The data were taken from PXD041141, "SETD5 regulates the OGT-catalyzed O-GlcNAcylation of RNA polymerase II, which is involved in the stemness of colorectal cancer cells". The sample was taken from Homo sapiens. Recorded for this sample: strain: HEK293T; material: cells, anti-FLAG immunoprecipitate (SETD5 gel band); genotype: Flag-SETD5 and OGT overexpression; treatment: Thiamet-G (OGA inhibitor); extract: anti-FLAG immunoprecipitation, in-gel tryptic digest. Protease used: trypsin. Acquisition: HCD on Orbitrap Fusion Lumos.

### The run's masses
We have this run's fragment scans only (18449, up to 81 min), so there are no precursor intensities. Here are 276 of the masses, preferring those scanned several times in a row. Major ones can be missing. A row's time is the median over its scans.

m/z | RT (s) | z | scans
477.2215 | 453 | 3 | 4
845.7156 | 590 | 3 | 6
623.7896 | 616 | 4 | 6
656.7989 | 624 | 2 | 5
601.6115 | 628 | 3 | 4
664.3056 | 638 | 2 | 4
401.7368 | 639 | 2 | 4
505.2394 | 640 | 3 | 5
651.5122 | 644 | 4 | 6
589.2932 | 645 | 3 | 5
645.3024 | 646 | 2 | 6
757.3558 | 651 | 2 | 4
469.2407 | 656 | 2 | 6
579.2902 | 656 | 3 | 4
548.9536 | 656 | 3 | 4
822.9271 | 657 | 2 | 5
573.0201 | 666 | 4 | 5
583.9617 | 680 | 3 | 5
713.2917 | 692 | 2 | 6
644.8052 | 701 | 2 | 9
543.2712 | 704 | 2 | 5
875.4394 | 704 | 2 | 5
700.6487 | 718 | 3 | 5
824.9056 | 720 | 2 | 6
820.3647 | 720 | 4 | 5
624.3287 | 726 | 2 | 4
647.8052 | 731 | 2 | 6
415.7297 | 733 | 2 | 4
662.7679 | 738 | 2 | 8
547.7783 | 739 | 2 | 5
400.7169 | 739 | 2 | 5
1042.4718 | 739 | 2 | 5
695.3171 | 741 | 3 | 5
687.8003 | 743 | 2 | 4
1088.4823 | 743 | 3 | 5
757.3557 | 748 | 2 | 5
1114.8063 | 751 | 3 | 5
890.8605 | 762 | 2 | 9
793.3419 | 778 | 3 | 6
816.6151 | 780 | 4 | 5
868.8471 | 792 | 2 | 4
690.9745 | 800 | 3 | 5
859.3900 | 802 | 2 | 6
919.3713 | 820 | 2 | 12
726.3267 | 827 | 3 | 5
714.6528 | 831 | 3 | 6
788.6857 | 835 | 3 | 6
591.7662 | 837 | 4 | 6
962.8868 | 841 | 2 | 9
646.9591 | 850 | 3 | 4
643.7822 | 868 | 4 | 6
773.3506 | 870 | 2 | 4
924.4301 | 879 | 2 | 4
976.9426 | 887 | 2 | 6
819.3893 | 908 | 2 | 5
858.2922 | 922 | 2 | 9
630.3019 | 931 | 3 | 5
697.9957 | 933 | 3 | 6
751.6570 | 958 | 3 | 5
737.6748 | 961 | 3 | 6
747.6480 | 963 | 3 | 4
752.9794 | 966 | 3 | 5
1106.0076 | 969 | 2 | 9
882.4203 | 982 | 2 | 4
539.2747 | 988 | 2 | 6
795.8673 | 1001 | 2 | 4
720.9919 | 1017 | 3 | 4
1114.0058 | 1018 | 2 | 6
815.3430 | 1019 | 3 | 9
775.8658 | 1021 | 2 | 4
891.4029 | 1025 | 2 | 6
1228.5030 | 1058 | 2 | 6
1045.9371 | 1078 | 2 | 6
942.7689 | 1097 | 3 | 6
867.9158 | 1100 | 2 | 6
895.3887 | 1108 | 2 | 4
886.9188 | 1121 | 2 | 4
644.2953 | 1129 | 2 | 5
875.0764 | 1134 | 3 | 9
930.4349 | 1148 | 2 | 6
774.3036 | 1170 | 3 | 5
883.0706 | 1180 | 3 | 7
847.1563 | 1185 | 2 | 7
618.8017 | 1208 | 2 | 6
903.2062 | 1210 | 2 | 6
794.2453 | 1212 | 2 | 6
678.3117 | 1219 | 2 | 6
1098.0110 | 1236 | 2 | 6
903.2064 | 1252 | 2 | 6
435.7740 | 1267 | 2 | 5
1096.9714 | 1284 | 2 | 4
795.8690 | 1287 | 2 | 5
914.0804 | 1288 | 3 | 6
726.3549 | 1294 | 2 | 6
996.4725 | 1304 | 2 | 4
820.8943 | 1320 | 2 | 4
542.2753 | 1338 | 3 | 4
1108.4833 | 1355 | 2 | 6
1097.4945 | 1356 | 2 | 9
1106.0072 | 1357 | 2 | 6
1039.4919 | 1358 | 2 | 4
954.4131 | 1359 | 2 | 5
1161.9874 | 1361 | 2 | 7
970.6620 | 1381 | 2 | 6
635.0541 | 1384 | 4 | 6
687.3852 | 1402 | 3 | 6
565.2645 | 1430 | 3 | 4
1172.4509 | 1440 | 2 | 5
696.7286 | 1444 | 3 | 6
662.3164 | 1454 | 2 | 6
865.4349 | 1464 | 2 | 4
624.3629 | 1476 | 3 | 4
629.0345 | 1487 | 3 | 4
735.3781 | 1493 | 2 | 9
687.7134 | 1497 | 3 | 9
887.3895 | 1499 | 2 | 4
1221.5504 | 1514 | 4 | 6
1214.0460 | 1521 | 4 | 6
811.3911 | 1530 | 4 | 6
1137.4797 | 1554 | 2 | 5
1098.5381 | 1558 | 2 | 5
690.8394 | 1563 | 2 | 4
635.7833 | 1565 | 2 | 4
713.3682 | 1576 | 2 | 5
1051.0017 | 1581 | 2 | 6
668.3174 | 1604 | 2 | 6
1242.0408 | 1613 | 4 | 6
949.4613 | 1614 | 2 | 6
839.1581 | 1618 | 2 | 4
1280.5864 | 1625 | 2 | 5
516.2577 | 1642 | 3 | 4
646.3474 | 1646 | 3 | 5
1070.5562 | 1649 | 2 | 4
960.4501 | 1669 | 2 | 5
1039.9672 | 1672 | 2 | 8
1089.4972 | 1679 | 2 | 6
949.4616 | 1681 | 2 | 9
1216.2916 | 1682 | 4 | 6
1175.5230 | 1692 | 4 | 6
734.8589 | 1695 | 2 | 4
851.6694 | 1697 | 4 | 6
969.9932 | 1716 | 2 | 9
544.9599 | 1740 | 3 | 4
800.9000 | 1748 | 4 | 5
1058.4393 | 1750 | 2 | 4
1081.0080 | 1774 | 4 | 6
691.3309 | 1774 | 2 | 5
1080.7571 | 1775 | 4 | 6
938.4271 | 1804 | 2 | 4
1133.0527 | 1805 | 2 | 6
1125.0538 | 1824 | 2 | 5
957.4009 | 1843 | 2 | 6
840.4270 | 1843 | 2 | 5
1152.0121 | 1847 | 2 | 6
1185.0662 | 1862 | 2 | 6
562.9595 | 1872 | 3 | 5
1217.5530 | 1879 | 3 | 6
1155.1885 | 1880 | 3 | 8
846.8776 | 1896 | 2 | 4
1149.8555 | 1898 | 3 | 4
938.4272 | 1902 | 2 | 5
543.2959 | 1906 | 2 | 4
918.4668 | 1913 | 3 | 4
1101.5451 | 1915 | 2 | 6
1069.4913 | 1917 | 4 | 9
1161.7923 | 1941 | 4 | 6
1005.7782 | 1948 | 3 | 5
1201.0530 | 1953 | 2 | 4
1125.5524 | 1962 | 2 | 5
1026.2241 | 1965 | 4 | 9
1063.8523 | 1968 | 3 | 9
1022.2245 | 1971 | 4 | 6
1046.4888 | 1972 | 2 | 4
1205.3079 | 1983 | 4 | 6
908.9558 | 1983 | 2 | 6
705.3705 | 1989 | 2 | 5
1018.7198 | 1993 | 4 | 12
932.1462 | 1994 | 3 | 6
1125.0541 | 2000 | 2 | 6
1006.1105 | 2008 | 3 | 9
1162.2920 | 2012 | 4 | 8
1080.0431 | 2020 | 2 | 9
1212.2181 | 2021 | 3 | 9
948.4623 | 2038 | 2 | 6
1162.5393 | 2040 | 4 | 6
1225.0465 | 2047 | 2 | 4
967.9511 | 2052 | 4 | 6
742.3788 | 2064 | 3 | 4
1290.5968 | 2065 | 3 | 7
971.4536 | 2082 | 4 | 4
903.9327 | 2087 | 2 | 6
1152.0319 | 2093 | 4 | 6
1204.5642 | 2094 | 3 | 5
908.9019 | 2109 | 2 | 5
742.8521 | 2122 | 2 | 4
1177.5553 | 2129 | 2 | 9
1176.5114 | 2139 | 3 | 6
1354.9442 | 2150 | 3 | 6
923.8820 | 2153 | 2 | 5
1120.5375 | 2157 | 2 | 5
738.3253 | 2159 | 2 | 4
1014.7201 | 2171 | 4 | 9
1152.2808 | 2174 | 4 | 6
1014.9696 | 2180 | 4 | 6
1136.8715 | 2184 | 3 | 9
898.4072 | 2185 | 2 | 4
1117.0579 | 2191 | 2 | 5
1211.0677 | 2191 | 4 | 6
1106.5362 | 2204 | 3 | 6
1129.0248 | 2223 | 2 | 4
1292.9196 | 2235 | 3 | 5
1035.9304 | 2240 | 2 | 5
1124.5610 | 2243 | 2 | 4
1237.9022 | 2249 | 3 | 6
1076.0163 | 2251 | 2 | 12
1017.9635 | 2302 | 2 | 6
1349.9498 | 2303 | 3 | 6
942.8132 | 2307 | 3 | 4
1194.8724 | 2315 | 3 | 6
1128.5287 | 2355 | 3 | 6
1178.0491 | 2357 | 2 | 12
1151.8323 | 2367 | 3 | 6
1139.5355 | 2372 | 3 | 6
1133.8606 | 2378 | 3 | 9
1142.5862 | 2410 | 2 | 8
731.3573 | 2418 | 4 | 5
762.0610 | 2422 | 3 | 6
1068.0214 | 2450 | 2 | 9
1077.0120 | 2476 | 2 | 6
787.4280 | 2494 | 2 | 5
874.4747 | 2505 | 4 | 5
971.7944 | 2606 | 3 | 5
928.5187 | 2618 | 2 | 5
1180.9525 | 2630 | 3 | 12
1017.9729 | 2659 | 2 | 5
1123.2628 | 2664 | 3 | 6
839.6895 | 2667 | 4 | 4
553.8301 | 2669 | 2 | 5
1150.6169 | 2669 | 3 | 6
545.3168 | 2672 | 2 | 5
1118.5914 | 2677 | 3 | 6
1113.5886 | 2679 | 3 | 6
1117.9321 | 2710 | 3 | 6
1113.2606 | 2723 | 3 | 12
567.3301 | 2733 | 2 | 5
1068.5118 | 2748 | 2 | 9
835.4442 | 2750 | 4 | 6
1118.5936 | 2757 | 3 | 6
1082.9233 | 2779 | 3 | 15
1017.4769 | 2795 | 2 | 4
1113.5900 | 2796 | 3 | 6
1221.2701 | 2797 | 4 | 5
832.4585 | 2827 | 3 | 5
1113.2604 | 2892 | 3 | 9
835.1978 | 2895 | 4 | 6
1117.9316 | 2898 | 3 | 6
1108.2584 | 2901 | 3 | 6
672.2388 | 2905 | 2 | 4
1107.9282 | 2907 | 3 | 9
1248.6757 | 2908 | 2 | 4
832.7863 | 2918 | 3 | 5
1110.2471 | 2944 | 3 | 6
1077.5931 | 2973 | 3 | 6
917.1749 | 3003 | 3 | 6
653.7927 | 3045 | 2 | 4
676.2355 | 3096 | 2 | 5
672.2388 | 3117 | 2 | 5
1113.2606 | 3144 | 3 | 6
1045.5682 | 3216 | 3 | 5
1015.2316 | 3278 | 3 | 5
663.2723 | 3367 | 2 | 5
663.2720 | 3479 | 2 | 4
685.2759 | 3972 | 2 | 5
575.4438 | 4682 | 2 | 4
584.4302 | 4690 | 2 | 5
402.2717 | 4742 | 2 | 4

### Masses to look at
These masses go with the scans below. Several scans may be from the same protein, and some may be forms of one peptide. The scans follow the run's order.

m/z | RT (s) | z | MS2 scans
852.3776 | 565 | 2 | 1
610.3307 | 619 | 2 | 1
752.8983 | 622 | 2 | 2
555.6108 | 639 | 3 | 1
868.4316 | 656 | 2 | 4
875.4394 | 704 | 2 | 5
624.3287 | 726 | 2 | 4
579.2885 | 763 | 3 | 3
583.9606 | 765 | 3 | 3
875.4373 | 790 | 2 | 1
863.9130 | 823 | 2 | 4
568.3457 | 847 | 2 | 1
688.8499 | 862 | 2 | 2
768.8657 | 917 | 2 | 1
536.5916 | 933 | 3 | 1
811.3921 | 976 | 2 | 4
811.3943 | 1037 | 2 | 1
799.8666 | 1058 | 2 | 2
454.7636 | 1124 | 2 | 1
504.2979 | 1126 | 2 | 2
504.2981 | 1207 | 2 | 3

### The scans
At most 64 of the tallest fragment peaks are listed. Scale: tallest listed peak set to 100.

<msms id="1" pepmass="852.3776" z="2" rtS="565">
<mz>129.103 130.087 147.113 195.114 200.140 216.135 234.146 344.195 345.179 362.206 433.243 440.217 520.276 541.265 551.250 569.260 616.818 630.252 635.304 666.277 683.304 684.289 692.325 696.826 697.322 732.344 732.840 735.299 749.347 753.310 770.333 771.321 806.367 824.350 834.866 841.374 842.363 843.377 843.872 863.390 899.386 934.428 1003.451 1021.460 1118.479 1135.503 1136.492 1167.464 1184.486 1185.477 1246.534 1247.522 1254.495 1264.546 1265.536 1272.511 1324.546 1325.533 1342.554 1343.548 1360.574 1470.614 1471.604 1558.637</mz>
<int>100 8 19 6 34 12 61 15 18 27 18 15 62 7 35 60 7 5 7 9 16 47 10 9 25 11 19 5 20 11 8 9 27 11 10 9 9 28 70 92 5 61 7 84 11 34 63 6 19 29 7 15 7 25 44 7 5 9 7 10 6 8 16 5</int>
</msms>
Fragment assignments: 147.113 -> y1 +K, 234.146 -> y2 +S, 362.206 -> y3 +Q, 433.243 -> y4 +A, 520.276 -> y5 +S, 635.304 -> y6 +D, 692.325 -> y7 +G, 749.347 -> y8 +G, 806.367 -> y9 +G, 863.390 -> y10 +G, 934.428 -> y11 +A, 1021.460 -> y12 +S, 1135.503 -> y13 +N, 1264.546 -> y14 +E, 696.826 -> y15 2+ +K, 732.344 -> y16 2+ +A, 440.217 -> b4, 569.260 -> b5 +E, 683.304 -> b6 +N, 770.333 -> b7 +S, 841.374 -> b8 +A, 1184.486 -> b13, 1342.554 -> b15 +SA, 1470.614 -> b16 +Q, 129.103 -> y1-H2O, 130.087 -> y1-NH3, 216.135 -> y2-H2O, 344.195 -> y3-H2O, 345.179 -> y3-NH3, 1003.451 -> y12-H2O, 1118.479 -> y13-NH3, 1246.534 -> y14-H2O, 1247.522 -> y14-NH3, 551.250 -> b5-H2O, 666.277 -> b6-NH3, 753.310 -> b7-NH3, 824.350 -> b8-NH3, 1167.464 -> b13-NH3, 1254.495 -> b14-NH3, 1324.546 -> b15-H2O, 1325.533 -> b15-NH3, 541.265 -> a5, 843.377 -> precursor-H2O 2+, 843.872 -> precursor-NH3 2+, 200.140 -> int(AK), 732.840 -> y16 2+ isotope, 1343.548 -> b15 isotope
Likeliest peptide: (pyro)-QEAKENSAGGGGDSAQSK
Confidence in the match: 0.99
From: Histone-lysine N-methyltransferase SETD5 (SETD5, Q9C0A6)

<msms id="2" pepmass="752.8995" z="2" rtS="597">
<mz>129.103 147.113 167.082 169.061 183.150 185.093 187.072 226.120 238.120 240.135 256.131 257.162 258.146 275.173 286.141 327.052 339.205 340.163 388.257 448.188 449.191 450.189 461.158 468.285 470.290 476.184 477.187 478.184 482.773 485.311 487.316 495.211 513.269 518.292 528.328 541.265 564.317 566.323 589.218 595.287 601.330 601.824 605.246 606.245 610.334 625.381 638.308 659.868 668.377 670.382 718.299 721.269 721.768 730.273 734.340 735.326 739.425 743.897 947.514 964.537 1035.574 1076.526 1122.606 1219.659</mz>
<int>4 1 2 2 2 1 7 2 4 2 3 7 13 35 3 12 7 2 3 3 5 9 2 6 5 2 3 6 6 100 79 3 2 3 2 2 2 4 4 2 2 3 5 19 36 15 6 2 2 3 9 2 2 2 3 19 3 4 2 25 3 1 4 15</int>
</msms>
Fragment assignments: 147.113 -> y1 +K, 528.328 -> y4 +PQR, 625.381 -> y5 +P, 739.425 -> y6 +N, 964.537 -> y8 +PQ, 482.773 -> y8 2+, 1035.574 -> y9 +A, 518.292 -> y9 2+, 1122.606 -> y10 +S, 1219.659 -> y11 +P, 610.334 -> y11 2+, 659.868 -> y12 2+ +V, 187.072 -> b2 +EG, 286.141 -> b3 +V, 541.265 -> b6 +PSA, 129.103 -> y1-H2O, 947.514 -> y8-NH3, 601.330 -> y11-H2O 2+, 601.824 -> y11-NH3 2+, 169.061 -> b2-H2O, 258.146 -> a3, 513.269 -> a6, 743.897 -> precursor-H2O 2+, 238.120 -> int(PSA-H2O), 256.131 -> int(PSA), 340.163 -> int(PQN), 595.287 -> int(PSAPQN)
Likeliest peptide: EGVPSAPQNPPQRK
Confidence in the match: 0.99
From: Histone-lysine N-methyltransferase SETD5 (SETD5, Q9C0A6)

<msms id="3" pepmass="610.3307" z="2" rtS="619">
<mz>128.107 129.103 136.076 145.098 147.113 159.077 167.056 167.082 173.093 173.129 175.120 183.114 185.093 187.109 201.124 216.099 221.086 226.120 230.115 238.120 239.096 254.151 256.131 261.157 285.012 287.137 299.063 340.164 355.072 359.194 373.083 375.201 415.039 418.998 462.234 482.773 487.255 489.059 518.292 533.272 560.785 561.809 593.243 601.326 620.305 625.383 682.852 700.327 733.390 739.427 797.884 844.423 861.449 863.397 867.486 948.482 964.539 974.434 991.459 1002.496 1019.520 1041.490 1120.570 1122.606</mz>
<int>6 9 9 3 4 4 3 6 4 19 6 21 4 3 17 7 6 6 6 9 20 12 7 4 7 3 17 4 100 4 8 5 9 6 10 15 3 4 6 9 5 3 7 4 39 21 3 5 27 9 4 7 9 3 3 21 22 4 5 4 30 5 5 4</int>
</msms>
Against scan 2, the neutral mass is about 285.14 Da lighter. Recurring here: scan 2's y1, y5, y6, y8, y8 2+, y9 2+ and y10. Moved by the same mass: that scan's b6 to 256.131 (b3 here).
Fragment assignments: 147.113 -> y1 +K, 625.383 -> y5, 739.427 -> y6 +N, 867.486 -> y7 +Q, 964.539 -> y8 +P, 482.773 -> y8 2+, 518.292 -> y9 2+ +A, 1122.606 -> y10 +S, 561.809 -> y10 2+, 185.093 -> b2 +PS, 256.131 -> b3 +A, 129.103 -> y1-H2O, 167.082 -> b2-H2O, 238.120 -> b3-H2O, 601.326 -> precursor-H2O 2+
Likeliest peptide: PSAPQNPPQRK
Confidence in the match: 0.99
From: Histone-lysine N-methyltransferase SETD5 (SETD5, Q9C0A6)

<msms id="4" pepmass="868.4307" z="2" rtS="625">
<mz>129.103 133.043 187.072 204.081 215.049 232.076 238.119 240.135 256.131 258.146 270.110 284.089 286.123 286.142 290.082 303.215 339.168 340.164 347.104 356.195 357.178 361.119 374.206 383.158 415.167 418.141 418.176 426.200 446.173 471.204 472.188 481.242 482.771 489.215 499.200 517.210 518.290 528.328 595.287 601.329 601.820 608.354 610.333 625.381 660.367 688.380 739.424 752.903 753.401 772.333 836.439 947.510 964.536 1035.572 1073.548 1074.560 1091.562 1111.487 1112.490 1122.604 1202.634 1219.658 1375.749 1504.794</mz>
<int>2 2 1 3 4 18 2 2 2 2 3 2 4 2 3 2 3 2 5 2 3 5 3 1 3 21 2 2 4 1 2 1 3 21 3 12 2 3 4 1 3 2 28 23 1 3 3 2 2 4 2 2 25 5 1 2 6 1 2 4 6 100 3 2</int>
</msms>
Compared with scan 2, the neutral mass is about 231.06 Da heavier. The peaks in common include that scan's y6, y8, y8 2+, y9, y9 2+, y10, y11 and y11 2+. Shifted by that mass: that scan's b2 to 418.141 (b4 here), b3 to 517.210 (b5 here), b6 to 772.333 (b8 here).
Fragment assignments: 303.215 -> y2 +RK, 528.328 -> y4 +PQ, 625.381 -> y5 +P, 739.424 -> y6 +N, 964.536 -> y8 +PQ, 482.771 -> y8 2+, 1035.572 -> y9 +A, 518.290 -> y9 2+, 1122.604 -> y10 +S, 1219.658 -> y11 +P, 610.333 -> y11 2+, 1375.749 -> y13 +GV, 688.380 -> y13 2+, 1504.794 -> y14 +E, 752.903 -> y14 2+, 232.076 -> b2 +AC(cam), 361.119 -> b3 +E, 418.141 -> b4 +G, 517.210 -> b5 +V, 772.333 -> b8 +PSA, 1111.487 -> b11 +PQN, 129.103 -> y1-H2O, 608.354 -> y5-NH3, 947.510 -> y8-NH3, 1202.634 -> y11-NH3, 601.329 -> y11-H2O 2+, 601.820 -> y11-NH3 2+, 499.200 -> b5-H2O, 204.081 -> a2, 489.215 -> a5, 187.072 -> int(EG), 238.119 -> int(PSA-H2O), 256.131 -> int(PSA), 286.142 -> int(EGV), 290.082 -> int(C(cam)E), 340.164 -> int(PQN), 347.104 -> int(C(cam)EG), 446.173 -> int(C(cam)EGV), 481.242 -> int(PSAPQ), 595.287 -> int(PSAPQN), 133.043 -> imm. C(cam), 753.401 -> y14 2+ isotope, 1112.490 -> b11 isotope
Likeliest peptide: AC(cam)EGVPSAPQNPPQRK
Confidence in the match: 0.99
From: Histone-lysine N-methyltransferase SETD5 (SETD5, Q9C0A6)

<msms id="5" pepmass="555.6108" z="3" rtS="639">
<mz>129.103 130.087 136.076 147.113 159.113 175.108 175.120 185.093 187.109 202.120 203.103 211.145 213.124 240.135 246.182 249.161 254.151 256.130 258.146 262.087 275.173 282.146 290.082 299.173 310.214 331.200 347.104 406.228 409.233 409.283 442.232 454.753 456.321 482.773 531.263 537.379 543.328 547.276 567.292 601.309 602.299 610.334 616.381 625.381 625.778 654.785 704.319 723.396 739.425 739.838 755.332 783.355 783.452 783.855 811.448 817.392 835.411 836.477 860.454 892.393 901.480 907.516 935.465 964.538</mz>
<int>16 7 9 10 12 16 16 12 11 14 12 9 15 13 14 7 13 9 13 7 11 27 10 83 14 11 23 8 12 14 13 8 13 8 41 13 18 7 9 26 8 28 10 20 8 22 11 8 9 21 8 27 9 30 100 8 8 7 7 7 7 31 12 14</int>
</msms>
Against scan 4, the neutral mass is about 71.04 Da lighter. The peaks in common include scan 4's y5, y6, y8, y8 2+ and y11 2+. Moved by the same mass: scan 4's b3 to 290.082 (b2 here), b4 to 347.104 (b3 here).
Fragment assignments: 147.113 -> y1 +K, 625.381 -> y5, 739.425 -> y6 +N, 964.538 -> y8 +PQ, 482.773 -> y8 2+, 610.334 -> y11 2+ +PSA, 290.082 -> b2 +C(cam)E, 347.104 -> b3 +G, 129.103 -> y1-H2O, 130.087 -> y1-NH3, 262.087 -> a2
Likeliest peptide: C(cam)EGVPSAPQNPPQRK
Confidence in the match: 0.90
From: Histone-lysine N-methyltransferase SETD5 (SETD5, Q9C0A6)

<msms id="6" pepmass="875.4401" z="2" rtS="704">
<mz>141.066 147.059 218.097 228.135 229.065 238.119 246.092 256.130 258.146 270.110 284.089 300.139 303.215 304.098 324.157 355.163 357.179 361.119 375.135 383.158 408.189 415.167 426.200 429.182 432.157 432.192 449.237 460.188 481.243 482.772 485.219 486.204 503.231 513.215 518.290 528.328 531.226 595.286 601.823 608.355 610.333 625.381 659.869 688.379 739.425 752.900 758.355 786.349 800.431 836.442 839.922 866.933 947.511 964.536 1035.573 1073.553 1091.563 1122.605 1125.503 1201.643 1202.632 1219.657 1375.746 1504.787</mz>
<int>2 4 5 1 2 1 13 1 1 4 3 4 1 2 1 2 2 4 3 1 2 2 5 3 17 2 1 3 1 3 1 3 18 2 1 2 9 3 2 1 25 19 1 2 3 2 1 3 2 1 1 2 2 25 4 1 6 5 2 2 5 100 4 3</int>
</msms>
Compared with scan 4, the neutral mass is about 14.02 Da heavier. The peaks in common include scan 4's y9 2+, y10, y11, y11 2+, y13, y13 2+, y14 and y14 2+. Moved by the same mass: that scan's b2 to 246.092, b3 to 375.135, b4 to 432.157, b5 to 531.226, b8 to 786.349.
Fragment assignments: 303.215 -> y2 +RK, 528.328 -> y4 +PQ, 625.381 -> y5 +P, 739.425 -> y6 +N, 964.536 -> y8 +PQ, 482.772 -> y8 2+, 1035.573 -> y9 +A, 518.290 -> y9 2+, 1122.605 -> y10 +S, 1219.657 -> y11 +P, 610.333 -> y11 2+, 659.869 -> y12 2+ +V, 1375.746 -> y13 +G, 688.379 -> y13 2+, 1504.787 -> y14 +E, 752.900 -> y14 2+, 839.922 -> y15 2+ +C(pam), 246.092 -> b2 +AC(pam), 375.135 -> b3 +E, 432.157 -> b4 +G, 531.226 -> b5 +V, 786.349 -> b8 +PSA, 1125.503 -> b11 +PQN, 608.355 -> y5-NH3, 947.511 -> y8-NH3, 1201.643 -> y11-H2O, 1202.632 -> y11-NH3, 601.823 -> y11-NH3 2+, 513.215 -> b5-H2O, 218.097 -> a2, 503.231 -> a5, 758.355 -> a8, 866.933 -> precursor-NH3 2+, 238.119 -> int(PSA-H2O), 256.130 -> int(PSA), 304.098 -> int(C(pam)E), 361.119 -> int(C(pam)EG), 460.188 -> int(C(pam)EGV), 481.243 -> int(PSAPQ), 595.286 -> int(PSAPQN)
Likeliest peptide: AC(pam)EGVPSAPQNPPQRK
Confidence in the match: 0.90
From: Histone-lysine N-methyltransferase SETD5 (SETD5, Q9C0A6)

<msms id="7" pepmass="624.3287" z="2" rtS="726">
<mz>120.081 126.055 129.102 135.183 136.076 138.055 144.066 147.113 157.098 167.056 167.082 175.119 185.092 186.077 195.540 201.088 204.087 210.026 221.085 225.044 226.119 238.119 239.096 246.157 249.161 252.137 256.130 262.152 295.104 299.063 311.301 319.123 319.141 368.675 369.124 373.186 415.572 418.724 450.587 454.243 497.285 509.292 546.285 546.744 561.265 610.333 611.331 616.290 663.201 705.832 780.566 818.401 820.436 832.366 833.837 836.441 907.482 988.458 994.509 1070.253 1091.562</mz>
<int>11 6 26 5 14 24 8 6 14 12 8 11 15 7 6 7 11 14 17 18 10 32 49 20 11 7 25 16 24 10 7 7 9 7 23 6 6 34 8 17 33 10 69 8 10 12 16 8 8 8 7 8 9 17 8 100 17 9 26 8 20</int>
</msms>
Fragment assignments: 175.119 -> y1 +R, 497.285 -> y4 +PPQ, 611.331 -> y5 +N, 836.441 -> y7 +PQ, 418.724 -> y7 2+, 907.482 -> y8 +A, 454.243 -> y8 2+, 994.509 -> y9 +S, 1091.562 -> y10 +P, 546.285 -> y10 2+, 157.098 -> b2 +GV, 129.102 -> a2, 238.119 -> int(PSA-H2O), 256.130 -> int(PSA)
Likeliest peptide: GVPSAPQNPPQR
Confidence in the match: 0.99
From: Histone-lysine N-methyltransferase SETD5 (SETD5, Q9C0A6)

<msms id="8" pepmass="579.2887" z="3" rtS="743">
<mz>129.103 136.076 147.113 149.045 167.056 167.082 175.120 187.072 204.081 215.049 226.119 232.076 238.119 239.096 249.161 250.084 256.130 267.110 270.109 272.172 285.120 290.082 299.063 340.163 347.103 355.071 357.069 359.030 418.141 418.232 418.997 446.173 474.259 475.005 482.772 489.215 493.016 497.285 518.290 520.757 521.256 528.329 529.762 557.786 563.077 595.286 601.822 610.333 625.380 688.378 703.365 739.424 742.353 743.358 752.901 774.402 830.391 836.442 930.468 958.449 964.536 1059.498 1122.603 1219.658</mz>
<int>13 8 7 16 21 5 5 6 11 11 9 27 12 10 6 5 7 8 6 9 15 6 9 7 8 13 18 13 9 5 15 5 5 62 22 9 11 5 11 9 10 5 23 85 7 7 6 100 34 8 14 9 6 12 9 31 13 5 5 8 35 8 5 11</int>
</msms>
Same neutral mass as scan 4, at another charge, but 2 min later. Shared peaks include that scan's y8, y8 2+, y9 2+, y10, y11, y11 2+, y13 2+ and y14 2+.
Fragment assignments: 147.113 -> y1 +K, 528.329 -> y4 +PQR, 625.380 -> y5 +P, 739.424 -> y6 +N, 964.536 -> y8 +PQ, 482.772 -> y8 2+, 518.290 -> y9 2+ +A, 1122.603 -> y10 +S, 1219.658 -> y11 +P, 610.333 -> y11 2+, 688.378 -> y13 2+ +GV, 752.901 -> y14 2+ +E, 232.076 -> b2 +AC(cam), 418.141 -> b4 +EG, 129.103 -> y1-H2O, 474.259 -> y8-NH3 2+, 601.822 -> y11-NH3 2+, 204.081 -> a2, 238.119 -> int(PSA-H2O), 256.130 -> int(PSA), 340.163 -> int(PQN), 347.103 -> int(C(cam)EG), 446.173 -> int(C(cam)EGV), 595.286 -> int(PSAPQN)
Likeliest peptide: AC(cam)EGVPSAPQNPPQRK
Confidence in the match: 0.99
From: Histone-lysine N-methyltransferase SETD5 (SETD5, Q9C0A6)

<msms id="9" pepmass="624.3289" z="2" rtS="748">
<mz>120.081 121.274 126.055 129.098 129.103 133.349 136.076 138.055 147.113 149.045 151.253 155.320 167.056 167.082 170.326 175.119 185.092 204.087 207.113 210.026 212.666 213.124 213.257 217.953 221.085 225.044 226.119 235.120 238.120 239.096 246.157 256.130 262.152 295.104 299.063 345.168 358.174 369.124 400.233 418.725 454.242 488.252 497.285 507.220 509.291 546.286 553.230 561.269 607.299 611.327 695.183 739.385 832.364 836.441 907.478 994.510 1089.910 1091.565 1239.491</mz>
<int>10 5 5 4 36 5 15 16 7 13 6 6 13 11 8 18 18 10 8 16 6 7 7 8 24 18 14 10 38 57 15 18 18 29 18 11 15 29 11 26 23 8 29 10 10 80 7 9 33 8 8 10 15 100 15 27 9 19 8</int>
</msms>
Same precursor as scan 7 and at about the same time. Recurring here: that scan's y5, y7, y7 2+, y8, y8 2+, y9, y10 and y10 2+.
Fragment assignments: 175.119 -> y1 +R, 400.233 -> y3 +PQ, 497.285 -> y4 +P, 611.327 -> y5 +N, 739.385 -> y6 +Q, 836.441 -> y7 +P, 418.725 -> y7 2+, 907.478 -> y8 +A, 454.242 -> y8 2+, 994.510 -> y9 +S, 1091.565 -> y10 +P, 546.286 -> y10 2+, 129.103 -> a2, 238.120 -> int(PSA-H2O), 256.130 -> int(PSA)
Likeliest peptide: GVPSAPQNPPQR
Confidence in the match: 0.99
From: Histone-lysine N-methyltransferase SETD5 (SETD5, Q9C0A6)

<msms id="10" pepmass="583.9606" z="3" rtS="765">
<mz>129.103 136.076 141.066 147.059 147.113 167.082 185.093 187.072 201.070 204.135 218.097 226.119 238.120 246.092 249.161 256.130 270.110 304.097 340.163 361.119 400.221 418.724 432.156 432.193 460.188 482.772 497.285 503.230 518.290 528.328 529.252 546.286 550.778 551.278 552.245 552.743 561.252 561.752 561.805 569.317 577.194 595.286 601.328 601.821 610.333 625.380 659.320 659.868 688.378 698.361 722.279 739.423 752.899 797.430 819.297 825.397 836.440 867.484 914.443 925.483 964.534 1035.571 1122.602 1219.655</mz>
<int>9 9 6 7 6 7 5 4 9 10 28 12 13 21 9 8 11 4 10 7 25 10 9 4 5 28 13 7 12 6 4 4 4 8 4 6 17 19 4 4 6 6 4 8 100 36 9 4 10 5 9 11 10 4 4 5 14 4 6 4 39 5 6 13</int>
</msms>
Same neutral mass as scan 6, at another charge. Shared peaks include that scan's y9, y9 2+, y10, y11, y11 2+, y12 2+, y13 2+ and y14 2+.
Fragment assignments: 147.113 -> y1 +K, 528.328 -> y4 +PQR, 625.380 -> y5 +P, 739.423 -> y6 +N, 867.484 -> y7 +Q, 964.534 -> y8 +P, 482.772 -> y8 2+, 1035.571 -> y9 +A, 518.290 -> y9 2+, 1122.602 -> y10 +S, 561.805 -> y10 2+, 1219.655 -> y11 +P, 610.333 -> y11 2+, 659.868 -> y12 2+ +V, 688.378 -> y13 2+ +G, 752.899 -> y14 2+ +E, 246.092 -> b2 +AC(pam), 432.156 -> b4 +EG, 129.103 -> y1-H2O, 601.328 -> y11-H2O 2+, 601.821 -> y11-NH3 2+, 218.097 -> a2, 167.082 -> int(PS-H2O), 185.093 -> int(PS), 187.072 -> int(EG), 226.119 -> int(PQ), 238.120 -> int(PSA-H2O), 256.130 -> int(PSA), 304.097 -> int(C(pam)E), 340.163 -> int(PQN), 361.119 -> int(C(pam)EG), 460.188 -> int(C(pam)EGV), 595.286 -> int(PSAPQN)
Likeliest peptide: AC(pam)EGVPSAPQNPPQRK
Confidence in the match: 0.75
From: Histone-lysine N-methyltransferase SETD5 (SETD5, Q9C0A6), if the peptide is right

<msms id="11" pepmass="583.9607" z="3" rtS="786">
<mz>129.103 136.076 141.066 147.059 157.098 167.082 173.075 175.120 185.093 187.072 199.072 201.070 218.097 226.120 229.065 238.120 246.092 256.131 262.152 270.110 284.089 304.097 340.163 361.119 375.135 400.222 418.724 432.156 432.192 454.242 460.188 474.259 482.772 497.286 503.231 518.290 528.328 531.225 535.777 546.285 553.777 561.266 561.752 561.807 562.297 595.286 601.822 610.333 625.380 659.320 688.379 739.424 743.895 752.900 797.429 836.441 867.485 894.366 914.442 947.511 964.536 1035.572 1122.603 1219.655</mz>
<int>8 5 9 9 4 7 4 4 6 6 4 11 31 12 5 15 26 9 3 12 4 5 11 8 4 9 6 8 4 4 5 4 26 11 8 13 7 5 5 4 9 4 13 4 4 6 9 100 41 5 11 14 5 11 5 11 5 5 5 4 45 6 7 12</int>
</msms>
The same neutral mass as scan 6, in a different charge state. The peaks in common include scan 6's y8 2+, y9, y9 2+, y10, y11, y11 2+, y13 2+ and y14 2+.
Fragment assignments: 528.328 -> y4, 625.380 -> y5 +P, 739.424 -> y6 +N, 867.485 -> y7 +Q, 964.536 -> y8 +P, 482.772 -> y8 2+, 1035.572 -> y9 +A, 518.290 -> y9 2+, 1122.603 -> y10 +S, 561.807 -> y10 2+, 1219.655 -> y11 +P, 610.333 -> y11 2+, 688.379 -> y13 2+ +GV, 752.900 -> y14 2+ +E, 246.092 -> b2 +AC(pam), 375.135 -> b3 +E, 432.156 -> b4 +G, 531.225 -> b5 +V, 129.103 -> y1-H2O, 947.511 -> y8-NH3, 474.259 -> y8-NH3 2+, 601.822 -> y11-NH3 2+, 743.895 -> y14-H2O 2+, 218.097 -> a2, 503.231 -> a5, 157.098 -> int(GV), 167.082 -> int(PS-H2O), 185.093 -> int(PS), 187.072 -> int(EG), 226.120 -> int(PQ), 238.120 -> int(PSA-H2O), 256.131 -> int(PSA), 304.097 -> int(C(pam)E), 340.163 -> int(PQN), 361.119 -> int(C(pam)EG), 460.188 -> int(C(pam)EGV), 595.286 -> int(PSAPQN)
Likeliest peptide: AC(pam)EGVPSAPQNPPQRK
Confidence in the match: 0.75
From: Histone-lysine N-methyltransferase SETD5 (SETD5, Q9C0A6), if the peptide is right

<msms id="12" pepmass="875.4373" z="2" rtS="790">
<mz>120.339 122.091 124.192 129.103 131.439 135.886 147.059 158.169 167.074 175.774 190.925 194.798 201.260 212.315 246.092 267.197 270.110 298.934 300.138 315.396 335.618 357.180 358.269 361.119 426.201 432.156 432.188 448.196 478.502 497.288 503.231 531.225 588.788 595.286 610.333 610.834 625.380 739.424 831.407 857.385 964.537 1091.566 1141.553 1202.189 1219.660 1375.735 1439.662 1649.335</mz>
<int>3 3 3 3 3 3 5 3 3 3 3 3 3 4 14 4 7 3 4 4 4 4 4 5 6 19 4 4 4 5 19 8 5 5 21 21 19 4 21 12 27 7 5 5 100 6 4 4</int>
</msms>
Fragment assignments: 625.380 -> y5, 739.424 -> y6 +N, 964.537 -> y8 +PQ, 1219.660 -> y11 +PSA, 610.333 -> y11 2+, 246.092 -> b2 +AC(pam), 432.156 -> b4 +EG, 531.225 -> b5 +V, 129.103 -> y1-H2O, 831.407 -> y15-NH3 2+, 503.231 -> a5, 361.119 -> int(C(pam)EG), 595.286 -> int(PSAPQN), 610.834 -> y11 2+ isotope
Likeliest peptide: AC(pam)EGVPSAPQNPPQRK
Confidence in the match: 0.40
From: Histone-lysine N-methyltransferase SETD5 (SETD5, Q9C0A6), if the peptide is right

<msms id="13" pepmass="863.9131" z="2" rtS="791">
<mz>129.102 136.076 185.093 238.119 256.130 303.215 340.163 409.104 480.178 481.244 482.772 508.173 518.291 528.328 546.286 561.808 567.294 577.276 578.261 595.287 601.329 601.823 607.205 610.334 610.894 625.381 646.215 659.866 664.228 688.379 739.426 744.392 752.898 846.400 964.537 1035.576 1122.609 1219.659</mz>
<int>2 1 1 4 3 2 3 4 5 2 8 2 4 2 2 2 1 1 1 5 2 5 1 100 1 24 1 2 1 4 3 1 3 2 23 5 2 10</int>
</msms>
Against scan 8, the neutral mass is about 9.03 Da lighter. Shared peaks include that scan's y8, y8 2+, y9 2+, y10, y11, y11 2+, y13 2+ and y14 2+. Moved by the same mass: scan 8's b4 to 409.104.
Fragment assignments: 303.215 -> y2 +RK, 528.328 -> y4 +PQ, 625.381 -> y5 +P, 739.426 -> y6 +N, 964.537 -> y8 +PQ, 482.772 -> y8 2+, 1035.576 -> y9 +A, 518.291 -> y9 2+, 1122.609 -> y10 +S, 561.808 -> y10 2+, 1219.659 -> y11 +P, 610.334 -> y11 2+, 659.866 -> y12 2+ +V, 688.379 -> y13 2+ +G, 752.898 -> y14 2+ +E, 409.104 -> b4, 508.173 -> b5 +V, 129.102 -> y1-H2O, 601.329 -> y11-H2O 2+, 601.823 -> y11-NH3 2+, 744.392 -> y14-NH3 2+, 480.178 -> a5, 185.093 -> int(PS), 238.119 -> int(PSA-H2O), 256.130 -> int(PSA), 340.163 -> int(PQN), 481.244 -> int(PSAPQ), 595.287 -> int(PSAPQN)
Likeliest peptide: AC(triox)EGVPSAPQNPPQRK
Confidence in the match: 0.90
From: Histone-lysine N-methyltransferase SETD5 (SETD5, Q9C0A6)

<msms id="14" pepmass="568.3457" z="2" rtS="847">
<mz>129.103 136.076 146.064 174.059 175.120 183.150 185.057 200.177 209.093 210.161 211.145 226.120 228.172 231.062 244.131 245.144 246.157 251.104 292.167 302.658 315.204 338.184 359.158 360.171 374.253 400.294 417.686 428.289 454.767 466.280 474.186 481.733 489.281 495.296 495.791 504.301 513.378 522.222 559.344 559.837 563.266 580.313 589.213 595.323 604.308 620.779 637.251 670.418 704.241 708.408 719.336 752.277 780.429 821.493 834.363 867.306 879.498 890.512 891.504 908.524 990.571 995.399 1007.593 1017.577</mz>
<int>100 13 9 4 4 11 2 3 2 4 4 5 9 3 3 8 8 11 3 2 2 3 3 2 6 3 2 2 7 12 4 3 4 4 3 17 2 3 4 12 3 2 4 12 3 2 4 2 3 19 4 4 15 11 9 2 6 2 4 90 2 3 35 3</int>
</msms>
Fragment assignments: 466.280 -> y3 +YRK, 595.323 -> y4 +E, 708.408 -> y5 +L, 821.493 -> y6 +L, 908.524 -> y7 +S, 454.767 -> y7 2+, 1007.593 -> y8 +V, 504.301 -> y8 2+, 228.172 -> b2 +KV, 315.204 -> b3 +S, 428.289 -> b4 +L, 670.418 -> b6 +LE, 495.296 -> b8 2+ +YR, 129.103 -> y1-H2O, 890.512 -> y7-H2O, 891.504 -> y7-NH3, 990.571 -> y8-NH3, 495.791 -> y8-NH3 2+, 210.161 -> b2-H2O, 211.145 -> b2-NH3, 200.177 -> a2, 400.294 -> a4, 559.344 -> precursor-H2O 2+, 559.837 -> precursor-NH3 2+, 136.076 -> imm. Y
Likeliest peptide: KVSLLEYRK
Confidence in the match: 0.99
From: Histone-lysine N-methyltransferase SETD5 (SETD5, Q9C0A6) (or a close relative)

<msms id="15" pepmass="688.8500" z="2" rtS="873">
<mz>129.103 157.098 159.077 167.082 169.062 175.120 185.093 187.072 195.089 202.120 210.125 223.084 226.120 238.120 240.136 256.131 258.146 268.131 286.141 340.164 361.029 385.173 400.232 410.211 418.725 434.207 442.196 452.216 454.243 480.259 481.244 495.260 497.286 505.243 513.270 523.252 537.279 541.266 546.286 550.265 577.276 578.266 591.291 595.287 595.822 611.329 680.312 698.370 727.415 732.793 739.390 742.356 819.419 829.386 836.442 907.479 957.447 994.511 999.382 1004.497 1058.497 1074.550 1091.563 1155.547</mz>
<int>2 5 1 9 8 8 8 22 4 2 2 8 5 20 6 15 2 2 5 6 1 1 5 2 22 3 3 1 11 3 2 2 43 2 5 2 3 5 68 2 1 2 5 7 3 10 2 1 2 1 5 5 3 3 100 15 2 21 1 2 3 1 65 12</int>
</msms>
Relative to scan 2, this peptide measures about 128.10 Da lighter. Recurring here: scan 2's b2, b3 and b6. Moved by the same mass, divided by the ion's charge: that scan's y4 to 400.232 (y3 here), y5 to 497.286 (y4 here), y6 to 611.329 (y5 here), y8 to 836.442 (y7 here), y8 2+ to 418.725 (y7 2+ here).
Fragment assignments: 175.120 -> y1 +R, 400.232 -> y3 +PQ, 497.286 -> y4 +P, 611.329 -> y5 +N, 739.390 -> y6 +Q, 836.442 -> y7 +P, 418.725 -> y7 2+, 907.479 -> y8 +A, 454.243 -> y8 2+, 994.511 -> y9 +S, 1091.563 -> y10 +P, 546.286 -> y10 2+, 595.822 -> y11 2+ +V, 187.072 -> b2 +EG, 286.141 -> b3 +V, 541.266 -> b6 +PSA, 480.259 -> y4-NH3, 819.419 -> y7-NH3, 410.211 -> y7-NH3 2+, 537.279 -> y10-H2O 2+, 169.062 -> b2-H2O, 268.131 -> b3-H2O, 452.216 -> b5-H2O, 523.252 -> b6-H2O, 159.077 -> a2, 258.146 -> a3, 513.270 -> a6, 129.103 -> int(GV-CO), 157.098 -> int(GV), 167.082 -> int(PS-H2O), 185.093 -> int(PS), 226.120 -> int(PQ), 238.120 -> int(PSA-H2O), 256.131 -> int(PSA), 340.164 -> int(PQN), 481.244 -> int(PSAPQ), 595.287 -> int(PSAPQN)
Likeliest peptide: EGVPSAPQNPPQR
Confidence in the match: 0.99
From: Histone-lysine N-methyltransferase SETD5 (SETD5, Q9C0A6)

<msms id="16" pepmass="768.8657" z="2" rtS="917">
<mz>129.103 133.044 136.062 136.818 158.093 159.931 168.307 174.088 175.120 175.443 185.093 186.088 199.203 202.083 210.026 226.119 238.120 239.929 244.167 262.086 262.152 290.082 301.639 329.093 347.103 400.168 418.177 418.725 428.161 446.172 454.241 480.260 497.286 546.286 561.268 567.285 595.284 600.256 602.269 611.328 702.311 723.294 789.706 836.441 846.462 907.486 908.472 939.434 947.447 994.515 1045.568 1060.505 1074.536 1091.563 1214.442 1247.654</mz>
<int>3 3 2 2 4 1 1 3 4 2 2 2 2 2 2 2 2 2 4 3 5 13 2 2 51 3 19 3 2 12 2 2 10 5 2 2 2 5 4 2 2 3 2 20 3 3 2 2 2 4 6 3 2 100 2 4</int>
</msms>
Relative to scan 5, the neutral mass is about 128.09 Da lighter. Shared peaks include that scan's b2 and b3. Shifted by that mass, divided by the ion's charge: scan 5's y5 to 497.286 (y4 here), y6 to 611.328 (y5 here), y8 to 836.441 (y7 here), y8 2+ to 418.725 (y7 2+ here), y11 2+ to 546.286 (y10 2+ here).
Fragment assignments: 175.120 -> y1 +R, 497.286 -> y4 +PPQ, 611.328 -> y5 +N, 836.441 -> y7 +PQ, 418.725 -> y7 2+, 907.486 -> y8 +A, 454.241 -> y8 2+, 994.515 -> y9 +S, 1091.563 -> y10 +P, 546.286 -> y10 2+, 1247.654 -> y12 +GV, 290.082 -> b2 +C(cam)E, 347.103 -> b3 +G, 446.172 -> b4 +V, 158.093 -> y1-NH3, 480.260 -> y4-NH3, 1074.536 -> y10-NH3, 329.093 -> b3-H2O, 428.161 -> b4-H2O, 133.044 -> a1, 262.086 -> a2, 418.177 -> a4, 185.093 -> int(PS), 226.119 -> int(PQ), 595.284 -> int(PSAPQN)
Likeliest peptide: C(cam)EGVPSAPQNPPQR
Confidence in the match: 0.99
From: Histone-lysine N-methyltransferase SETD5 (SETD5, Q9C0A6)

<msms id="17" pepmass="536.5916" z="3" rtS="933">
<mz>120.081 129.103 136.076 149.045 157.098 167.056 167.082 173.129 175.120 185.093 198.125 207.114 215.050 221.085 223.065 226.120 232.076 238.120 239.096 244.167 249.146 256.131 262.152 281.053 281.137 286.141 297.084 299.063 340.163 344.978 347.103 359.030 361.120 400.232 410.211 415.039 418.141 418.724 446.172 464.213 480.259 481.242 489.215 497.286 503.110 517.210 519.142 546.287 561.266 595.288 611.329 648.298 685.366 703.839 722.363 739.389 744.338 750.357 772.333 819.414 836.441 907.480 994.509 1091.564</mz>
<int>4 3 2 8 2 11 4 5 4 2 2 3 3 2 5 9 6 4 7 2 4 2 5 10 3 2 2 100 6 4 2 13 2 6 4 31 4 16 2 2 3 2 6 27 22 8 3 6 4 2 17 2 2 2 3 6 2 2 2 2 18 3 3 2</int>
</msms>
Against scan 16, the neutral mass is about 71.04 Da heavier. Recurring here: that scan's y4, y5, y7, y7 2+, y8, y9, y10 and y10 2+. Shifted by that mass: scan 16's b2 to 361.120 (b3 here), b3 to 418.141 (b4 here), b4 to 517.210 (b5 here).
Fragment assignments: 175.120 -> y1 +R, 400.232 -> y3 +PQ, 497.286 -> y4 +P, 249.146 -> y4 2+, 611.329 -> y5 +N, 739.389 -> y6 +Q, 836.441 -> y7 +P, 418.724 -> y7 2+, 907.480 -> y8 +A, 994.509 -> y9 +S, 1091.564 -> y10 +P, 546.287 -> y10 2+, 232.076 -> b2 +AC(cam), 361.120 -> b3 +E, 418.141 -> b4 +G, 517.210 -> b5 +V, 772.333 -> b8 +PSA, 480.259 -> y4-NH3, 722.363 -> y6-NH3, 819.414 -> y7-NH3, 410.211 -> y7-NH3 2+, 489.215 -> a5, 744.338 -> a8, 238.120 -> int(PSA-H2O), 256.131 -> int(PSA), 286.141 -> int(EGV), 340.163 -> int(PQN), 347.103 -> int(C(cam)EG), 446.172 -> int(C(cam)EGV), 481.242 -> int(PSAPQ), 595.288 -> int(PSAPQN)
Likeliest peptide: AC(cam)EGVPSAPQNPPQR
Confidence in the match: 0.99
From: Histone-lysine N-methyltransferase SETD5 (SETD5, Q9C0A6)

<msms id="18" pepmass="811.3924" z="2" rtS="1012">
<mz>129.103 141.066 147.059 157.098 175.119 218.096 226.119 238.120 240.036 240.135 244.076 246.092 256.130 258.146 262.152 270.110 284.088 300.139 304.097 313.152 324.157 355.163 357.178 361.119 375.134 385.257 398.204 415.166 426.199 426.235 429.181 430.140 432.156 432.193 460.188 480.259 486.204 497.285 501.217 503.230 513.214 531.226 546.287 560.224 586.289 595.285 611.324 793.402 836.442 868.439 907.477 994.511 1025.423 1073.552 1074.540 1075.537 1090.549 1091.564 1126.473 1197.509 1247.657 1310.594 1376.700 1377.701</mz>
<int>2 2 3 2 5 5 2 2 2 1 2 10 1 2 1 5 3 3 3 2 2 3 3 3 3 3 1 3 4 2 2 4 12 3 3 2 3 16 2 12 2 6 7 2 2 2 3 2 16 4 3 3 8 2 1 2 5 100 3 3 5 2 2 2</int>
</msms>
Relative to scan 17, this peptide measures about 14.02 Da heavier. Recurring here: scan 17's y1, y4, y5, y7, y8, y9, y10 and y10 2+. Moved by the same mass: that scan's b2 to 246.092, b3 to 375.134, b4 to 432.156, b5 to 531.226.
Fragment assignments: 175.119 -> y1 +R, 497.285 -> y4 +PPQ, 611.324 -> y5 +N, 836.442 -> y7 +PQ, 907.477 -> y8 +A, 994.511 -> y9 +S, 1091.564 -> y10 +P, 546.287 -> y10 2+, 1247.657 -> y12 +GV, 1376.700 -> y13 +E, 246.092 -> b2 +AC(pam), 375.134 -> b3 +E, 432.156 -> b4 +G, 531.226 -> b5 +V, 480.259 -> y4-NH3, 1073.552 -> y10-H2O, 1074.540 -> y10-NH3, 513.214 -> b5-H2O, 218.096 -> a2, 503.230 -> a5, 129.103 -> int(GV-CO), 157.098 -> int(GV), 226.119 -> int(PQ), 238.120 -> int(PSA-H2O), 256.130 -> int(PSA), 304.097 -> int(C(pam)E), 361.119 -> int(C(pam)EG), 460.188 -> int(C(pam)EGV), 595.285 -> int(PSAPQN), 1075.537 -> y10-NH3 isotope, 1377.701 -> y13 isotope
Likeliest peptide: AC(pam)EGVPSAPQNPPQR
Confidence in the match: 0.75
From: Histone-lysine N-methyltransferase SETD5 (SETD5, Q9C0A6), if the peptide is right

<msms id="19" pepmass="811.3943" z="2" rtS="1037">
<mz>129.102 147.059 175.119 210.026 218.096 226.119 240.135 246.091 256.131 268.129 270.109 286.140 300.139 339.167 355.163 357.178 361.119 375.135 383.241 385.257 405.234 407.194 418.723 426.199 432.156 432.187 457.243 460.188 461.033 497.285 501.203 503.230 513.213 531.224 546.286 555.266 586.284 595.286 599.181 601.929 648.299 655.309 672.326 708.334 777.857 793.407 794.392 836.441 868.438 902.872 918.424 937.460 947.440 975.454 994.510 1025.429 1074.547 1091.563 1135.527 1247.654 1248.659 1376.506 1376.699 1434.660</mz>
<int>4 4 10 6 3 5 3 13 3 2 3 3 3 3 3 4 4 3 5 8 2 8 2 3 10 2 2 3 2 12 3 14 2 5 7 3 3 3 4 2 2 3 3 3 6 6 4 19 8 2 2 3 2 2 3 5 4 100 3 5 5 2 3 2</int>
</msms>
Against scan 17, this peptide measures about 14.02 Da heavier. The peaks in common include that scan's y1, y4, y7, y7 2+, y9, y10 and y10 2+. Shifted by that mass: scan 17's b2 to 246.091, b3 to 375.135, b4 to 432.156, b5 to 531.224.
Fragment assignments: 175.119 -> y1 +R, 497.285 -> y4 +PPQ, 836.441 -> y7 +PQN, 418.723 -> y7 2+, 994.510 -> y9 +SA, 1091.563 -> y10 +P, 546.286 -> y10 2+, 1247.654 -> y12 +GV, 1376.699 -> y13 +E, 246.091 -> b2 +AC(pam), 375.135 -> b3 +E, 432.156 -> b4 +G, 531.224 -> b5 +V, 513.213 -> b5-H2O, 218.096 -> a2, 503.230 -> a5, 226.119 -> int(PQ), 256.131 -> int(PSA), 268.129 -> int(EGV-H2O), 286.140 -> int(EGV), 361.119 -> int(C(pam)EG), 460.188 -> int(C(pam)EGV), 595.286 -> int(PSAPQN), 1248.659 -> y12 isotope
Likeliest peptide: AC(pam)EGVPSAPQNPPQR
Confidence in the match: 0.75
From: Histone-lysine N-methyltransferase SETD5 (SETD5, Q9C0A6), if the peptide is right

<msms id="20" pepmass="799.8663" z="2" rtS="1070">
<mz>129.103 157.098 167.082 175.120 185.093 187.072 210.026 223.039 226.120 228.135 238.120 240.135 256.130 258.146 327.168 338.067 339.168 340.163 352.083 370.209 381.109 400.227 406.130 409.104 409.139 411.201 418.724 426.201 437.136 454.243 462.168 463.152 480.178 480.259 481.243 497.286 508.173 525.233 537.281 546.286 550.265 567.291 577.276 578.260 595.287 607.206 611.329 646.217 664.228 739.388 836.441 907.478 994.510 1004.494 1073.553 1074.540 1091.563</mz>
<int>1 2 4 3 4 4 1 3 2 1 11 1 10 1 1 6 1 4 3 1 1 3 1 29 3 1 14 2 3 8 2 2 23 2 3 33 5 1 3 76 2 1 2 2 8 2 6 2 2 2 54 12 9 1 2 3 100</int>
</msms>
Relative to scan 17, this peptide measures about 9.03 Da lighter. Recurring here: that scan's y5, y6, y7, y7 2+, y8, y9, y10 and y10 2+. Moved by the same mass: scan 17's b2 to 223.039, b3 to 352.083, b4 to 409.104, b5 to 508.173.
Fragment assignments: 175.120 -> y1 +R, 497.286 -> y4 +PPQ, 611.329 -> y5 +N, 739.388 -> y6 +Q, 836.441 -> y7 +P, 418.724 -> y7 2+, 907.478 -> y8 +A, 454.243 -> y8 2+, 994.510 -> y9 +S, 1091.563 -> y10 +P, 546.286 -> y10 2+, 223.039 -> b2 +AC(triox), 352.083 -> b3 +E, 409.104 -> b4 +G, 508.173 -> b5 +V, 480.259 -> y4-NH3, 1073.553 -> y10-H2O, 1074.540 -> y10-NH3, 537.281 -> y10-H2O 2+, 381.109 -> a4, 480.178 -> a5, 129.103 -> int(GV-CO), 157.098 -> int(GV), 167.082 -> int(PS-H2O), 185.093 -> int(PS), 187.072 -> int(EG), 226.120 -> int(PQ), 238.120 -> int(PSA-H2O), 256.130 -> int(PSA), 338.067 -> int(C(triox)EG), 340.163 -> int(PQN), 411.201 -> int(APQN), 437.136 -> int(C(triox)EGV), 481.243 -> int(PSAPQ), 595.287 -> int(PSAPQN)
Likeliest peptide: AC(triox)EGVPSAPQNPPQR
Confidence in the match: 0.90
From: Histone-lysine N-methyltransferase SETD5 (SETD5, Q9C0A6)

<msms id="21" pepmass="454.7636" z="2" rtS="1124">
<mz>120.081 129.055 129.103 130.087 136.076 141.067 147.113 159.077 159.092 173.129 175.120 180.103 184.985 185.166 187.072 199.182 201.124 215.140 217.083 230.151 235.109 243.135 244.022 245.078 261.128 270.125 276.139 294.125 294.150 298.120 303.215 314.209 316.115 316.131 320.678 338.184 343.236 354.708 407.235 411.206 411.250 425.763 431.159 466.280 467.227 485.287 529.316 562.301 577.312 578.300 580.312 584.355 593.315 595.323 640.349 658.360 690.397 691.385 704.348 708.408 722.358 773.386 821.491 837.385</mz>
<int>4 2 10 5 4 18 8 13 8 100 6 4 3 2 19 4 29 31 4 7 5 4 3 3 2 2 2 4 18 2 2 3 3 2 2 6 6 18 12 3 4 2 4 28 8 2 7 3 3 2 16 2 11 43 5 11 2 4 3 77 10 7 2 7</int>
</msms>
Relative to scan 14, the neutral mass is about 227.16 Da lighter. Recurring here: scan 14's y3, y4, y5 and y6. Moved by the same mass: that scan's b4 to 201.124 (b2 here).
Fragment assignments: 147.113 -> y1 +K, 303.215 -> y2 +R, 466.280 -> y3 +Y, 595.323 -> y4 +E, 708.408 -> y5 +L, 354.708 -> y5 2+, 821.491 -> y6 +L, 411.250 -> y6 2+, 201.124 -> b2 +SL, 314.209 -> b3 +L, 129.103 -> y1-H2O, 130.087 -> y1-NH3, 577.312 -> y4-H2O, 578.300 -> y4-NH3, 690.397 -> y5-H2O, 691.385 -> y5-NH3, 173.129 -> a2, 215.140 -> int(LE-CO), 243.135 -> int(LE), 562.301 -> int(LEYR), 136.076 -> imm. Y
Likeliest peptide: SLLEYRK
Confidence in the match: 0.99
From: Histone-lysine N-methyltransferase SETD5 (SETD5, Q9C0A6) (or a close relative)

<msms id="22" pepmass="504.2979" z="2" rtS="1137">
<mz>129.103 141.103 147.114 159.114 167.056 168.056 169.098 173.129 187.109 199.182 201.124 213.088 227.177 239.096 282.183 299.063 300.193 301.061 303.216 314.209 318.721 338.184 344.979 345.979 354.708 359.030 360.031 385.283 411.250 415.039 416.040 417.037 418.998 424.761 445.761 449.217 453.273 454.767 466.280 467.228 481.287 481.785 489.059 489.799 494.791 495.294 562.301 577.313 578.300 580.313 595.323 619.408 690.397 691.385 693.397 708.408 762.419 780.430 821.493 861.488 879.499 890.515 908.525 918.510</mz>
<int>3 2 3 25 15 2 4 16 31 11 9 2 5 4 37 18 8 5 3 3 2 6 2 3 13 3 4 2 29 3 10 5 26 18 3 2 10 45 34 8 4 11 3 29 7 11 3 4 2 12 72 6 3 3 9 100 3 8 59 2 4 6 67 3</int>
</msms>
Against scan 21, the neutral mass is about 99.07 Da heavier. The peaks in common include scan 21's y1, y2, y3, y4, y5, y5 2+, y6 and y6 2+. Shifted by that mass: scan 21's b2 to 300.193 (b3 here).
Fragment assignments: 147.114 -> y1 +K, 303.216 -> y2 +R, 466.280 -> y3 +Y, 595.323 -> y4 +E, 708.408 -> y5 +L, 354.708 -> y5 2+, 821.493 -> y6 +L, 411.250 -> y6 2+, 908.525 -> y7 +S, 454.767 -> y7 2+, 187.109 -> b2 +VS, 300.193 -> b3 +L, 861.488 -> b7, 129.103 -> y1-H2O, 577.313 -> y4-H2O, 578.300 -> y4-NH3, 690.397 -> y5-H2O, 691.385 -> y5-NH3, 890.515 -> y7-H2O, 445.761 -> y7-H2O 2+, 169.098 -> b2-H2O, 282.183 -> b3-H2O, 159.114 -> a2, 495.294 -> precursor-H2O 2+, 173.129 -> int(SL-CO), 199.182 -> int(LL-CO), 201.124 -> int(SL), 227.177 -> int(LL), 314.209 -> int(SLL), 449.217 -> int(EYR), 562.301 -> int(LEYR)
Likeliest peptide: VSLLEYRK
Confidence in the match: 0.99
From: Histone-lysine N-methyltransferase SETD5 (SETD5, Q9C0A6) (or a close relative)

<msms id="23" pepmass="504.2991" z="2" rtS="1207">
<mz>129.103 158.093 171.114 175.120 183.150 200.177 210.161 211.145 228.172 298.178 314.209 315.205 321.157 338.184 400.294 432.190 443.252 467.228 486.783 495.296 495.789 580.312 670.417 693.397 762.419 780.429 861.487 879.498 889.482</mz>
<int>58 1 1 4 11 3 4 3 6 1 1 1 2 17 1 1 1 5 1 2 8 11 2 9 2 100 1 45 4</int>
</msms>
Relative to scan 14, the neutral mass is about 128.09 Da lighter. Recurring here: scan 14's b2, b3 and b6. Moved by the same mass: that scan's y3 to 338.184 (y2 here), y4 to 467.228 (y3 here), y5 to 580.312 (y4 here), y6 to 693.397 (y5 here), y7 to 780.429 (y6 here).
Fragment assignments: 175.120 -> y1 +R, 338.184 -> y2 +Y, 467.228 -> y3 +E, 580.312 -> y4 +L, 693.397 -> y5 +L, 780.429 -> y6 +S, 879.498 -> y7 +V, 228.172 -> b2 +KV, 315.205 -> b3 +S, 670.417 -> b6 +LLE, 158.093 -> y1-NH3, 321.157 -> y2-NH3, 762.419 -> y6-H2O, 861.487 -> y7-H2O, 210.161 -> b2-H2O, 211.145 -> b2-NH3, 298.178 -> b3-NH3, 200.177 -> a2, 495.296 -> precursor-H2O 2+, 495.789 -> precursor-NH3 2+, 314.209 -> int(SLL), 443.252 -> int(SLLE)
Likeliest peptide: KVSLLEYR
Confidence in the match: 0.99
From: Histone-lysine N-methyltransferase SETD5 (SETD5, Q9C0A6) (or a close relative)

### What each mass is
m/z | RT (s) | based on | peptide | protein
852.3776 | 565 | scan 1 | (pyro)-QEAKENSAGGGGDSAQSK | SETD5
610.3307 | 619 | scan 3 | PSAPQNPPQRK | SETD5
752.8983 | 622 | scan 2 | EGVPSAPQNPPQRK | SETD5
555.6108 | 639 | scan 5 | C(cam)EGVPSAPQNPPQRK | SETD5
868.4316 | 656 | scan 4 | AC(cam)EGVPSAPQNPPQRK | SETD5
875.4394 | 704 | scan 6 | AC(pam)EGVPSAPQNPPQRK | SETD5
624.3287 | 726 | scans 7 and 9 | GVPSAPQNPPQR | SETD5
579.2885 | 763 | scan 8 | AC(cam)EGVPSAPQNPPQRK | SETD5
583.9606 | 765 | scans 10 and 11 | AC(pam)EGVPSAPQNPPQRK (uncertain) | SETD5, if the peptide is right
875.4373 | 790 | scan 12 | AC(pam)EGVPSAPQNPPQRK (only a guess) | SETD5, if the peptide is right
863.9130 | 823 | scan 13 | AC(triox)EGVPSAPQNPPQRK | SETD5
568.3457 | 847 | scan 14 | KVSLLEYRK | SETD5 (or a close relative)
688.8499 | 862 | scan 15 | EGVPSAPQNPPQR | SETD5
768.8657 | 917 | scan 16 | C(cam)EGVPSAPQNPPQR | SETD5
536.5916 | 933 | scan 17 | AC(cam)EGVPSAPQNPPQR | SETD5
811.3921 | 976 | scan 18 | AC(pam)EGVPSAPQNPPQR (uncertain) | SETD5, if the peptide is right
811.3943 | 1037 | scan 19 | AC(pam)EGVPSAPQNPPQR (uncertain) | SETD5, if the peptide is right
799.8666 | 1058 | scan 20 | AC(triox)EGVPSAPQNPPQR | SETD5
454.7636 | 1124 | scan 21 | SLLEYRK | SETD5 (or a close relative)
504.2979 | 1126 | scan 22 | VSLLEYRK | SETD5 (or a close relative)
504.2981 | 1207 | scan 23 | KVSLLEYR | SETD5 (or a close relative)

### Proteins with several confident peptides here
- Scans 1, 2, 3, 4, 5, 6, 7, 8, 9, 13, 14, 15, 16, 17, 20, 21, 22 and 23: 13 peptides of Histone-lysine N-methyltransferase SETD5 (SETD5, Q9C0A6). These scans cover residues 1049-1073 and 1076-1093 of its 1442 residues. 4 of the peptides could also come from a close relative. Scans 10, 11, 12, 18 and 19 may belong here too.